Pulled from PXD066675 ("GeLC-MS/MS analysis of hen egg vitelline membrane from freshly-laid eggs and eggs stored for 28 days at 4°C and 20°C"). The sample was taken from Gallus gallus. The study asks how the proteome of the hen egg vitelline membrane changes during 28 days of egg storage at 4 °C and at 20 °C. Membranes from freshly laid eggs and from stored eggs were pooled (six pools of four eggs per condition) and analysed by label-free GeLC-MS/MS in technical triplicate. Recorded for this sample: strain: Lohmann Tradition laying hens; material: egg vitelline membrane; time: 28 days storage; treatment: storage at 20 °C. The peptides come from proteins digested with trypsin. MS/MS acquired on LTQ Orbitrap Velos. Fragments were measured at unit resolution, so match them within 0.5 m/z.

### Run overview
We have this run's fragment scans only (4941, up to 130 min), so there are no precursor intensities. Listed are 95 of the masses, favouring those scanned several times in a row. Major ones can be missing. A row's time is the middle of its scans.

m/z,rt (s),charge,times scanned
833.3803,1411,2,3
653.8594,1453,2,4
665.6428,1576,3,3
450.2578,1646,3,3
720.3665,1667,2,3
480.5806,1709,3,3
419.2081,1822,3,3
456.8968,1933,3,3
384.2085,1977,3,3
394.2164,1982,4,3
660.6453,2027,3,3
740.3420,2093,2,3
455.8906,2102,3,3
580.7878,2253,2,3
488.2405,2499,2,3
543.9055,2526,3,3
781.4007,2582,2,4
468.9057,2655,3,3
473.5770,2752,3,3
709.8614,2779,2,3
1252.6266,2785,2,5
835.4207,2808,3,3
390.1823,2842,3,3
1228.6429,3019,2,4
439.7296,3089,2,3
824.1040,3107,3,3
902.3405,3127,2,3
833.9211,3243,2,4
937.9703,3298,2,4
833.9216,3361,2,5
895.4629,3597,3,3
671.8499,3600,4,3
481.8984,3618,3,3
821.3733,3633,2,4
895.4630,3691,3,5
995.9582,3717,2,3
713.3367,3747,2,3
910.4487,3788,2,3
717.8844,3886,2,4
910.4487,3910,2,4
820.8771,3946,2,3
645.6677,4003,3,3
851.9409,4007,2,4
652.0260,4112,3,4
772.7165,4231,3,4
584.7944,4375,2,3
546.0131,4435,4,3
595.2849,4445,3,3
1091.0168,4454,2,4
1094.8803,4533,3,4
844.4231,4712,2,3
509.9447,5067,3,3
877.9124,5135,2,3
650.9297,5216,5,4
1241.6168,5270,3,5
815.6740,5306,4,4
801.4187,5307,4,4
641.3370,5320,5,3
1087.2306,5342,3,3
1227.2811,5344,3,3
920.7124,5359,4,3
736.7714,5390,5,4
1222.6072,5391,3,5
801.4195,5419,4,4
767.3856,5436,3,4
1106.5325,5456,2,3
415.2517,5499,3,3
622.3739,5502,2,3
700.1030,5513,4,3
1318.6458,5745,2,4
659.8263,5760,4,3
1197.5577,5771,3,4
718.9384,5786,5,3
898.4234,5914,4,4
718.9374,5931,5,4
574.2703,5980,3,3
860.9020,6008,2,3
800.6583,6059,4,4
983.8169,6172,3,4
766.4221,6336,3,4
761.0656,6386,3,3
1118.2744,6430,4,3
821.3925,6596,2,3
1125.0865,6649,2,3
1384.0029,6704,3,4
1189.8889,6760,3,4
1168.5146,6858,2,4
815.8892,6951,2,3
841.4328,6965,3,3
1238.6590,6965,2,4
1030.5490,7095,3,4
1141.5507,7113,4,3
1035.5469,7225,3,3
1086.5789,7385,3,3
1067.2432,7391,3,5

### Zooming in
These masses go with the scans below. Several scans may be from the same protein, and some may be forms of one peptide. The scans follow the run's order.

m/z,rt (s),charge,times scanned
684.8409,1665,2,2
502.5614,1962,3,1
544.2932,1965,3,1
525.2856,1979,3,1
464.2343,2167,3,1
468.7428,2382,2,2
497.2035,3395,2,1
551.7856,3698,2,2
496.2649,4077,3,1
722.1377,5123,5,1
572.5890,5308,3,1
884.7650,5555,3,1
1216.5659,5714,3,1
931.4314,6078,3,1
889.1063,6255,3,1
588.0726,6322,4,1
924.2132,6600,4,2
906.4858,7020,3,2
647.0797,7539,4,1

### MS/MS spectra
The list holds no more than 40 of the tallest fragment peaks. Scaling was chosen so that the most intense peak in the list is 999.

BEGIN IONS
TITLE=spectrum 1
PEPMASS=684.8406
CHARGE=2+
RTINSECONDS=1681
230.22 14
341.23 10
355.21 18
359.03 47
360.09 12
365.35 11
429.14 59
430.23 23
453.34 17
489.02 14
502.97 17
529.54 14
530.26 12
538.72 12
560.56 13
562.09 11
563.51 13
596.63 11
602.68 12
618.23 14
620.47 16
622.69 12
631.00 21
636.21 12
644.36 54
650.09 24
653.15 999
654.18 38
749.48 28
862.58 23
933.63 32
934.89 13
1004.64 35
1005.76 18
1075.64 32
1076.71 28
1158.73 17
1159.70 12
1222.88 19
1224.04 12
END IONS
Top candidate: VFGRC(+57.02)ELAAAM(+15.99)K
Chance of being right: 90%
From: Lysozyme C (LYZ, P00698)
Identified fragments:
365.35 y3
862.58 b7
933.63 b8
1004.64 b9
1075.64 b10
1005.76 b9 isotope

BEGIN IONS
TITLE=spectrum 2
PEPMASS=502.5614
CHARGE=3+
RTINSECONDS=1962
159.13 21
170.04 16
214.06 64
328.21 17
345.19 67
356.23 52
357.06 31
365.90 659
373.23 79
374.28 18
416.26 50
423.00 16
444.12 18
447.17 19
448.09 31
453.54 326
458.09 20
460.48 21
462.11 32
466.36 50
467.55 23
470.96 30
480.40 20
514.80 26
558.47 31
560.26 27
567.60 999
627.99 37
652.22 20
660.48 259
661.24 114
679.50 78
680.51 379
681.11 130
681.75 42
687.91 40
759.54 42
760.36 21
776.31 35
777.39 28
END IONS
Top candidate: WWC(+71.04)NDGRTPGSR
Chance of being right: 90%
From: Lysozyme C (LYZ, P00698)
Identified fragments:
416.26 y4
365.90 y7^2
567.60 y10^2
660.48 y11^2
373.23 b2
776.31 b5
345.19 a2
374.28 b2 isotope

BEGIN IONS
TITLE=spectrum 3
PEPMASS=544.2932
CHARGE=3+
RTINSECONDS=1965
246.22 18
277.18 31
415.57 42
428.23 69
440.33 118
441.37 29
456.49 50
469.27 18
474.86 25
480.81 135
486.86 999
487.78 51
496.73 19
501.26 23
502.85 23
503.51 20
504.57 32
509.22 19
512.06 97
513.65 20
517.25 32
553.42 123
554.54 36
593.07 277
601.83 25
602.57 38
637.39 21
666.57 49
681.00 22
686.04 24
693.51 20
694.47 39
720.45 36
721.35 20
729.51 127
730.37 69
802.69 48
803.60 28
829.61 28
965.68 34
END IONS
Top candidate: GSVTRDSVYILH(+57.02)AR
Chance of being right: 90%
From: Zona pellucida glycoprotein 1 (ZP1, A0A8V0Z7G6)
Identified fragments:
440.33 y3
553.42 y4
666.57 y5
829.61 y6
415.57 y6^2
694.47 y11^2
965.68 b9
441.37 y3 isotope
554.54 y4 isotope

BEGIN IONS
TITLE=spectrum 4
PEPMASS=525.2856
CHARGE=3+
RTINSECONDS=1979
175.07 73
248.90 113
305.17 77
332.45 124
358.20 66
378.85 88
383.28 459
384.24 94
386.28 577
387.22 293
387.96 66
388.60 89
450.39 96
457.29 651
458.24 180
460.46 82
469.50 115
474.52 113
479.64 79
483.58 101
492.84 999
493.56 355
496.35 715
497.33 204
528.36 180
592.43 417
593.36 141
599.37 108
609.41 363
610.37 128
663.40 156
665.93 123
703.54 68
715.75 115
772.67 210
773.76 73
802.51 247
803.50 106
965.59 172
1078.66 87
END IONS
Compared with scan 3, this peptide measures about 57.02 Da lighter. Shared peaks include scan 3's b9. Moved by the same mass, divided by the ion's charge: scan 3's y3 to 383.28, y4 to 496.35, y5 to 609.41, y6 to 772.67, y11^2 to 665.93.
Top candidate: GSVTRDSVYILHAR
Chance of being right: 99%
From: Zona pellucida glycoprotein 1 (ZP1, A0A8V0Z7G6)
Identified fragments:
175.07 y1
383.28 y3
496.35 y4
248.90 y4^2
609.41 y5
305.17 y5^2
772.67 y6
479.64 y8^2
665.93 y11^2
715.75 y12^2
703.54 b7
802.51 b8
965.59 b9
483.58 b9^2
1078.66 b10
592.43 y5-NH3
528.36 y9-H2O^2
599.37 b6-NH3
474.52 b9-H2O^2
384.24 y3 isotope
497.33 y4 isotope
593.36 y5-NH3 isotope
610.37 y5 isotope
773.76 y6 isotope
803.50 b8 isotope

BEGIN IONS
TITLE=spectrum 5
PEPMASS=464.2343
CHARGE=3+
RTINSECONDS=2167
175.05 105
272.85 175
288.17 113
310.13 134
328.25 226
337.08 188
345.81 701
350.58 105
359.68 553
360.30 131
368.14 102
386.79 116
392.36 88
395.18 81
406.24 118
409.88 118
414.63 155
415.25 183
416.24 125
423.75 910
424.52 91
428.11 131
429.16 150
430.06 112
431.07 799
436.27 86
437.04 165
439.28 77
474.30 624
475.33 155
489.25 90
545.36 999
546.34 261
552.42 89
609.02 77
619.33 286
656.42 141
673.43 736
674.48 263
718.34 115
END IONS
Top candidate: C(+57.02)KGTD(+57.02)VQAWIR
Chance of being right: 50%
Alternative assignments: C(+57.02)K(+57.02)GTDVQAWIR [15%]; (+57.02)-C(+57.02)KGTDVQAWIR [10%]; other [25%]
From: Lysozyme C (LYZ, P00698), if the peptide is right
Identified fragments, assuming the first:
175.05 y1
288.17 y2
474.30 y3
545.36 y4
673.43 y5
386.79 y6^2
619.33 b5
310.13 b5^2
718.34 b6
359.68 b6^2
423.75 b7^2
552.42 b9^2
609.02 b10^2
656.42 y5-NH3
475.33 y3 isotope
546.34 y4 isotope
674.48 y5 isotope

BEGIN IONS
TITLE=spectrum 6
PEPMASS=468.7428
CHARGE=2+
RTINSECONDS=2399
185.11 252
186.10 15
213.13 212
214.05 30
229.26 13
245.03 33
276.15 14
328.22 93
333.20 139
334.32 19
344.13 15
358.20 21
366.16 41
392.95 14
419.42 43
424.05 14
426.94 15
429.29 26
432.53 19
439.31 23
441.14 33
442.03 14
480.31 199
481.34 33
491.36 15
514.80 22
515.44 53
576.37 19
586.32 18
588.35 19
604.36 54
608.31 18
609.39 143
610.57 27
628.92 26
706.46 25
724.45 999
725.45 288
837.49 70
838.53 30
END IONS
Top candidate: VLDEFGTR
Chance of being right: 99%
From: Zona pellucida glycoprotein 1 (ZP1, A0A8V0Z7G6)
Identified fragments:
333.20 y3
480.31 y4
609.39 y5
724.45 y6
837.49 y7
419.42 y7^2
213.13 b2
328.22 b3
604.36 b5
706.46 y6-H2O
439.31 b4-H2O
185.11 a2
429.29 a4
481.34 y4 isotope
610.57 y5 isotope
725.45 y6 isotope
838.53 y7 isotope

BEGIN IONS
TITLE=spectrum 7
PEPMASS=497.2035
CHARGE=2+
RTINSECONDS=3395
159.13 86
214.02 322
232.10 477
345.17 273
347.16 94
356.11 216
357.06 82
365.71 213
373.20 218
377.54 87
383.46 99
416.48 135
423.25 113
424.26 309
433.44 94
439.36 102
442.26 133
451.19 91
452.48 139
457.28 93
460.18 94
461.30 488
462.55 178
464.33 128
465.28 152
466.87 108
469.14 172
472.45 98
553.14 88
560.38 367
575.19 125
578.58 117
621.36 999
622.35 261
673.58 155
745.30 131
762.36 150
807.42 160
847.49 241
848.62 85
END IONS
Top candidate: WWC(+57.02)NDGR
Chance of being right: 99%
From: Lysozyme C (LYZ, P00698)
Identified fragments:
232.10 y2
347.16 y3
461.30 y4
621.36 y5
807.42 y6
373.20 b2
762.36 b5
745.30 b5-NH3
345.17 a2
622.35 y5 isotope

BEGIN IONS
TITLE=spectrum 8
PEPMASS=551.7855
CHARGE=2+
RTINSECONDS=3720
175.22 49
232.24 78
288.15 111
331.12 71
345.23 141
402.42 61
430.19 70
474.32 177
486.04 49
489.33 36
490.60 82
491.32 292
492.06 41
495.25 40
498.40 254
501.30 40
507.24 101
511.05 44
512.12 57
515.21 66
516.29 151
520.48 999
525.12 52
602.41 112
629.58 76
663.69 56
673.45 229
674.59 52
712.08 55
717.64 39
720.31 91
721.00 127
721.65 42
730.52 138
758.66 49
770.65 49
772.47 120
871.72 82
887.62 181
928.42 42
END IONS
Top candidate: (+57.02)-GTDVQAWIR
Chance of being right: 80%
Alternative assignments: other [20%]
From: Lysozyme C (LYZ, P00698), if the peptide is right
Identified fragments:
175.22 y1
288.15 y2
474.32 y3
673.45 y5
772.47 y6
887.62 y7
331.12 b3
430.19 b4
928.42 b8
674.59 y5 isotope

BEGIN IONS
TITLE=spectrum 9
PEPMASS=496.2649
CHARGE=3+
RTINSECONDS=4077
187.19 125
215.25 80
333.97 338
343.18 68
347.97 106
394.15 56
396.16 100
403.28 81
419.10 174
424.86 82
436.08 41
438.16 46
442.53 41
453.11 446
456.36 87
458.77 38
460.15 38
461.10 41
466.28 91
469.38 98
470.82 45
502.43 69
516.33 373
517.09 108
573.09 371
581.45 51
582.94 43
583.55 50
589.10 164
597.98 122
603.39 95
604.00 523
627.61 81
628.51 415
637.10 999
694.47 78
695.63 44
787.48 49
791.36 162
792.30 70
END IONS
Top candidate: TLQLPFPSHYQR
Chance of being right: 99%
From: Zona pellucida glycoprotein 1 (ZP1, A0A8V0Z7G6)
Identified fragments:
466.28 y3
603.39 y4
787.48 y6
394.15 y6^2
516.33 y8^2
573.09 y9^2
637.10 y10^2
215.25 b2
343.18 b3
456.36 b4
458.77 y7-H2O^2
502.43 b9-H2O^2
187.19 a2

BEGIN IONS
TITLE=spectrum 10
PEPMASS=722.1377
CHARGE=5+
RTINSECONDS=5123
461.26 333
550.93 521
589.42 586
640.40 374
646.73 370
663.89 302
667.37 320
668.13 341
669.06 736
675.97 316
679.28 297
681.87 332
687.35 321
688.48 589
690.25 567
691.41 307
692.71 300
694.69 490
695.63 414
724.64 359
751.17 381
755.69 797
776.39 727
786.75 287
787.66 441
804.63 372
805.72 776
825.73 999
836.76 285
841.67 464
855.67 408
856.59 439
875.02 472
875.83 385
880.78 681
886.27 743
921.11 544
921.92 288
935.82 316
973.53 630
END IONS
Top candidate: HGLDNYRGYSLGNW(+15.99)VC(+57.02)AAKFESNFNTQATNR
Chance of being right: 30%
Alternative assignments: H(+15.99)GLDNYRGYSLGNWVC(+57.02)AAKFESNFNTQATNR [5%]; other [65%]
From: Lysozyme C (LYZ, P00698), if the peptide is right
Identified fragments, assuming the first:
461.26 y4
589.42 y5
804.63 y7
856.59 b7
724.64 b13^2
825.73 b14^2
875.02 b15^2

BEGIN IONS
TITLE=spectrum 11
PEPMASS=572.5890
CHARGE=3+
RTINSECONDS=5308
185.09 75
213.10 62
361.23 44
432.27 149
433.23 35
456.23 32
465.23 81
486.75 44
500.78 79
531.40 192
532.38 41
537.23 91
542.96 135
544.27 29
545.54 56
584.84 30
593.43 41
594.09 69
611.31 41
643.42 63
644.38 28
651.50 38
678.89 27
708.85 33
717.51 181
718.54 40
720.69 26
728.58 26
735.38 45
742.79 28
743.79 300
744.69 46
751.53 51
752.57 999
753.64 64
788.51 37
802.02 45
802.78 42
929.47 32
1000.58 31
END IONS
Top candidate: not identified

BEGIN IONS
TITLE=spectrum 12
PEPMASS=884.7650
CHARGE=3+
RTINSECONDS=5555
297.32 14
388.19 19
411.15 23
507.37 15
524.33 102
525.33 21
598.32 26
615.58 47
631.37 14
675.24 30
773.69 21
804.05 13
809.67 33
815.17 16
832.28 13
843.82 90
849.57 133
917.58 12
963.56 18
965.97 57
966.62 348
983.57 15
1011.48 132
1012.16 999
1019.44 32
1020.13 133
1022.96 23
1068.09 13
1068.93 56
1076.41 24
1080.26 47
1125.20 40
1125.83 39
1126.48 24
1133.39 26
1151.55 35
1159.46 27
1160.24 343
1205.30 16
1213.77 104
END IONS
Top candidate: NLC(+57.02)NIP(+15.99)C(+57.02)SALLSSDITASVNC(+57.02)AKK
Chance of being right: 30%
Alternative assignments: other [70%]
From: Lysozyme C (LYZ, P00698), if the peptide is right
Identified fragments:
1019.44 y19^2
1076.41 y20^2
1133.39 y21^2
388.19 b3
1159.46 b10
1011.48 y19-NH3^2
598.32 b5-NH3

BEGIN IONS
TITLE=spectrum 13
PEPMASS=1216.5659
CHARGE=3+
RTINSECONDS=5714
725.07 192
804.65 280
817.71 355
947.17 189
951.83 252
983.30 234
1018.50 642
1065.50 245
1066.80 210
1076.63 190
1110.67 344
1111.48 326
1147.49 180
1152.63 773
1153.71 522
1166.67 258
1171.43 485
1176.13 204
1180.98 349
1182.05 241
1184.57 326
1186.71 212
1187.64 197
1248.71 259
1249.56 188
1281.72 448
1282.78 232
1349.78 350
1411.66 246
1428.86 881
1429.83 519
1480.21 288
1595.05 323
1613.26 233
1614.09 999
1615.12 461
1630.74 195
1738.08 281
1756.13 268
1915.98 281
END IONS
Top candidate: HGLDNYRGYSLGNWVC(+57.02)AAK(+57.02)FESNFNTQATNR
Chance of being right: 40%
Alternative assignments: other [60%]
From: Lysozyme C (LYZ, P00698), if the peptide is right
Identified fragments:
804.65 y7
951.83 y8
1065.50 y9
1152.63 y10
1281.72 y11
1428.86 y12
1614.09 y13
1915.98 y16
1186.71 y20^2
1613.26 y27^2
1076.63 b9
817.71 b14^2
947.17 b16^2
1110.67 b19^2
1248.71 b21^2
1756.13 y15 or y30^2
1153.71 y10 isotope
1282.78 y11 isotope
1429.83 y12 isotope
1615.12 y13 isotope

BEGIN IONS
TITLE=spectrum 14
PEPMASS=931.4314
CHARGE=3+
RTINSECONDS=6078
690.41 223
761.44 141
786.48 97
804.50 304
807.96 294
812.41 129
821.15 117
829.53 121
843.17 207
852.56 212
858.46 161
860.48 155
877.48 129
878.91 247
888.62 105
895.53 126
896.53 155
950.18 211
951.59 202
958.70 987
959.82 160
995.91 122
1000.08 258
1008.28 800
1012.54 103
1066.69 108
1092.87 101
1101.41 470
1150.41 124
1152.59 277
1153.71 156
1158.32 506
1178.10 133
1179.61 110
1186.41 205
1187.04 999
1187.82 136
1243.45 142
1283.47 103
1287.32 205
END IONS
Top candidate: GYSLGNWVC(+57.02)AAK(+57.02)FESNFNTQATNR
Chance of being right: 45%
Alternative assignments: GYSLGNWVC(+57.02)AAKFE(+57.02)SNFNTQATNR [30%]; other [25%]
From: Lysozyme C (LYZ, P00698), if the peptide is right
Identified fragments, assuming the first:
690.41 y6
804.50 y7
951.59 y8
1152.59 y10
843.17 y14^2
878.91 y15^2
958.70 y16^2
1008.28 y17^2
1101.41 y18^2
1158.32 y19^2
1187.04 y20^2
1243.45 y21^2
858.46 y22^3
877.48 b8
1179.61 b11
821.15 b14^2
786.48 y7-H2O
761.44 b7-NH3
860.48 b8-NH3
1153.71 y10 isotope

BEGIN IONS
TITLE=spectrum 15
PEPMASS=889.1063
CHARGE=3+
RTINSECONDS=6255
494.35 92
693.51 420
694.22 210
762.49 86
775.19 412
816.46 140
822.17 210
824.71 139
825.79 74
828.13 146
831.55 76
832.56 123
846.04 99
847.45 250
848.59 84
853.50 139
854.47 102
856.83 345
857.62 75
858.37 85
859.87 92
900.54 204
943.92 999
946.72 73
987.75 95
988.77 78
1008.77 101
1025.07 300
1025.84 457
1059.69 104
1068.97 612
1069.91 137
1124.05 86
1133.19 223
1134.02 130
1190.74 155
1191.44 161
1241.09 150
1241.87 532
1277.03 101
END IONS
Top candidate: IATDESYSSYYPDADYPLVKVLR
Chance of being right: 99%
From: Zona pellucida glycoprotein 1 (ZP1, A0A8V0Z7G6)
Identified fragments:
824.71 y7
987.75 y8
494.35 y8^2
693.51 y12^2
775.19 y13^2
856.83 y14^2
943.92 y16^2
1025.07 y17^2
1068.97 y18^2
1133.19 y19^2
1190.74 y20^2
1241.09 y21^2
828.13 y21^3
1277.03 y22^2
847.45 y14-H2O^2
1059.69 y18-H2O^2
1124.05 y19-H2O^2
825.79 y7 isotope

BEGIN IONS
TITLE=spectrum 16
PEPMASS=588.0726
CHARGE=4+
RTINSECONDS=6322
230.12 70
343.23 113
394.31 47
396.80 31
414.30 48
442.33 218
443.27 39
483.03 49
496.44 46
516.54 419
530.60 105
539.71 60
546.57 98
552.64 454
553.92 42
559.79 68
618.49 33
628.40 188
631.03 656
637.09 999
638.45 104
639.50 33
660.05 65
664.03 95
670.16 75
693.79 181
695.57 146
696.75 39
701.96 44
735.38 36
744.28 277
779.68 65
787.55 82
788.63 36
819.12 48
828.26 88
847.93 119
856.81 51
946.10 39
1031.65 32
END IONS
Against scan 9, this peptide measures about 862.49 Da heavier. Recurring here: scan 9's y6, y6^2, y8^2 and y10^2.
Top candidate: TQLVPVGPATLQLPFPSHYQR
Chance of being right: 99%
From: Zona pellucida glycoprotein 1 (ZP1, A0A8V0Z7G6)
Identified fragments:
787.55 y6
394.31 y6^2
1031.65 y8
516.54 y8^2
637.09 y10^2
693.79 y11^2
744.28 y12^2
496.44 y12^3
779.68 y13^2
828.26 y14^2
552.64 y14^3
856.81 y15^2
230.12 b2
343.23 b3
442.33 b4
638.45 b6
695.57 b7
483.03 b10^2
660.05 b13^2
819.12 y14-H2O^2
546.57 y14-H2O^3
530.60 b11-H2O^2
414.30 a4
847.93 y15-H2O^2 or y15-NH3^2
443.27 b4 isotope
639.50 b6 isotope
696.75 b7 isotope
788.63 y6 isotope

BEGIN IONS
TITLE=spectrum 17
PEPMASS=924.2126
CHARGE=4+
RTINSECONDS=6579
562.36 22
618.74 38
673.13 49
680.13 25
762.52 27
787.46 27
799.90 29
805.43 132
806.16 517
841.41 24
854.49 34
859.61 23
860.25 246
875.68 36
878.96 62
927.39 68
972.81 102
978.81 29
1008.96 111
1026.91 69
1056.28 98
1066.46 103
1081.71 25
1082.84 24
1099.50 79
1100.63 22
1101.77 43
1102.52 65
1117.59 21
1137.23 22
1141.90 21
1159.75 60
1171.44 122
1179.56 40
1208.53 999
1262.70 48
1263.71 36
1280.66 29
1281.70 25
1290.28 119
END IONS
Top candidate: IATDESYSSYYPDADYPLVK(+57.02)VLRDPIYVEVR
Chance of being right: 25%
Alternative assignments: IATDESYSSYYPDADYPLVKVLRD(+57.02)PIYVEVR [10%]; other [65%]
From: Zona pellucida glycoprotein 1 (ZP1, A0A8V0Z7G6), if the peptide is right
Identified fragments, assuming the first:
875.68 y7
1008.96 y16^2
1066.46 y17^2
1101.77 y18^2
805.43 y20^3
860.25 y21^3
1117.59 b10
1099.50 b10-H2O
1100.63 b10-H2O isotope

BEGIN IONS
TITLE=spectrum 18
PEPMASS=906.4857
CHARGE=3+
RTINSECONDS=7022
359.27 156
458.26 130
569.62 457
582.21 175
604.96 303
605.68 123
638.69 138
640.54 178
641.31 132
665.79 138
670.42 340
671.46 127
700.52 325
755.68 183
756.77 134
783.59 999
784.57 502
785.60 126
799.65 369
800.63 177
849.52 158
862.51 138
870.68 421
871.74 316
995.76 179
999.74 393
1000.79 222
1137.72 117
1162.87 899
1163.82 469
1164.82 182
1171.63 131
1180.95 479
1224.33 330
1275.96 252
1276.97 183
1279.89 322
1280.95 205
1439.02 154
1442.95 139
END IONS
Top candidate: RDWLVIPDAAAAYIYEAVNKVSPR
Chance of being right: 99%
From: Apovitellenin-1 (P02659)
Identified fragments:
359.27 y3
700.52 y6
799.65 y7
870.68 y8
999.74 y9
1162.87 y10
582.21 y10^2
1275.96 y11
638.69 y11^2
1439.02 y12
755.68 y13^2
670.42 b5
783.59 b6
995.76 b8
1137.72 b10
569.62 b10^2
604.96 b11^2
1279.89 b12
640.54 b12^2
1442.95 b13
458.26 b3 or y4
671.46 b5 isotope
784.57 b6 isotope
800.63 y7 isotope
1000.79 y9 isotope
1163.82 y10 isotope
1276.97 y11 isotope
1280.95 b12 isotope

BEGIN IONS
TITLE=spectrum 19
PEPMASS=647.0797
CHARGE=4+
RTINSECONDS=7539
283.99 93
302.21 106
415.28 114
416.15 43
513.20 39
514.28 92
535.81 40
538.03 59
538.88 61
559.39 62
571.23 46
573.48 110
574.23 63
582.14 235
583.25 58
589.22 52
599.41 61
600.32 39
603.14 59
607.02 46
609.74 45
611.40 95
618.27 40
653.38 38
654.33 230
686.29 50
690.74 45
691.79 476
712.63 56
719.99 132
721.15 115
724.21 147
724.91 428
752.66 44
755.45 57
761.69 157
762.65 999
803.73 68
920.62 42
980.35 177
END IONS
Top candidate: no peptide assigned

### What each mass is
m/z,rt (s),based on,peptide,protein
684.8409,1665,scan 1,VFGRC(+57.02)ELAAAM(+15.99)K,LYZ
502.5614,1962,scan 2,WWC(+71.04)NDGRTPGSR,LYZ
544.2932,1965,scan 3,GSVTRDSVYILH(+57.02)AR,ZP1
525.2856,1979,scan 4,GSVTRDSVYILHAR,ZP1
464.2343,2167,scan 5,C(+57.02)KGTD(+57.02)VQAWIR (only a guess),"LYZ, if the peptide is right"
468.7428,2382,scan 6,VLDEFGTR,ZP1
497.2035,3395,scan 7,WWC(+57.02)NDGR,LYZ
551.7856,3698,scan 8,(+57.02)-GTDVQAWIR (uncertain),"LYZ, if the peptide is right"
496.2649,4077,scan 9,TLQLPFPSHYQR,ZP1
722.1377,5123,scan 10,HGLDNYRGYSLGNW(+15.99)VC(+57.02)AAKFESNFNTQATNR (only a guess),"LYZ, if the peptide is right"
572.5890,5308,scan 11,not assigned,-
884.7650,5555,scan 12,NLC(+57.02)NIP(+15.99)C(+57.02)SALLSSDITASVNC(+57.02)AKK (only a guess),"LYZ, if the peptide is right"
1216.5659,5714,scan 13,HGLDNYRGYSLGNWVC(+57.02)AAK(+57.02)FESNFNTQATNR (only a guess),"LYZ, if the peptide is right"
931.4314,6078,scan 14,GYSLGNWVC(+57.02)AAK(+57.02)FESNFNTQATNR (only a guess),"LYZ, if the peptide is right"
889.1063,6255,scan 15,IATDESYSSYYPDADYPLVKVLR,ZP1
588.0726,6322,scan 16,TQLVPVGPATLQLPFPSHYQR,ZP1
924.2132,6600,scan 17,IATDESYSSYYPDADYPLVK(+57.02)VLRDPIYVEVR (only a guess),"ZP1, if the peptide is right"
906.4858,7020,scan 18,RDWLVIPDAAAAYIYEAVNKVSPR,Apovitellenin-1 (P02659)
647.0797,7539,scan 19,not assigned,-

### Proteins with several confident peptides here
- Scans 1, 2 and 7: 3 peptides of Lysozyme C (LYZ, P00698). These scans cover residues 20-31 and 80-91 of its 147 residues. Scans 5, 8, 10, 12, 13 and 14 may belong here too.
- Scans 3, 4, 6, 9, 15 and 16: 5 peptides of Zona pellucida glycoprotein 1 (ZP1, A0A8V0Z7G6). These scans cover residues 96-103, 773-786, 822-844 and 898-918 of its 1100 residues. Scan 17 may belong here too.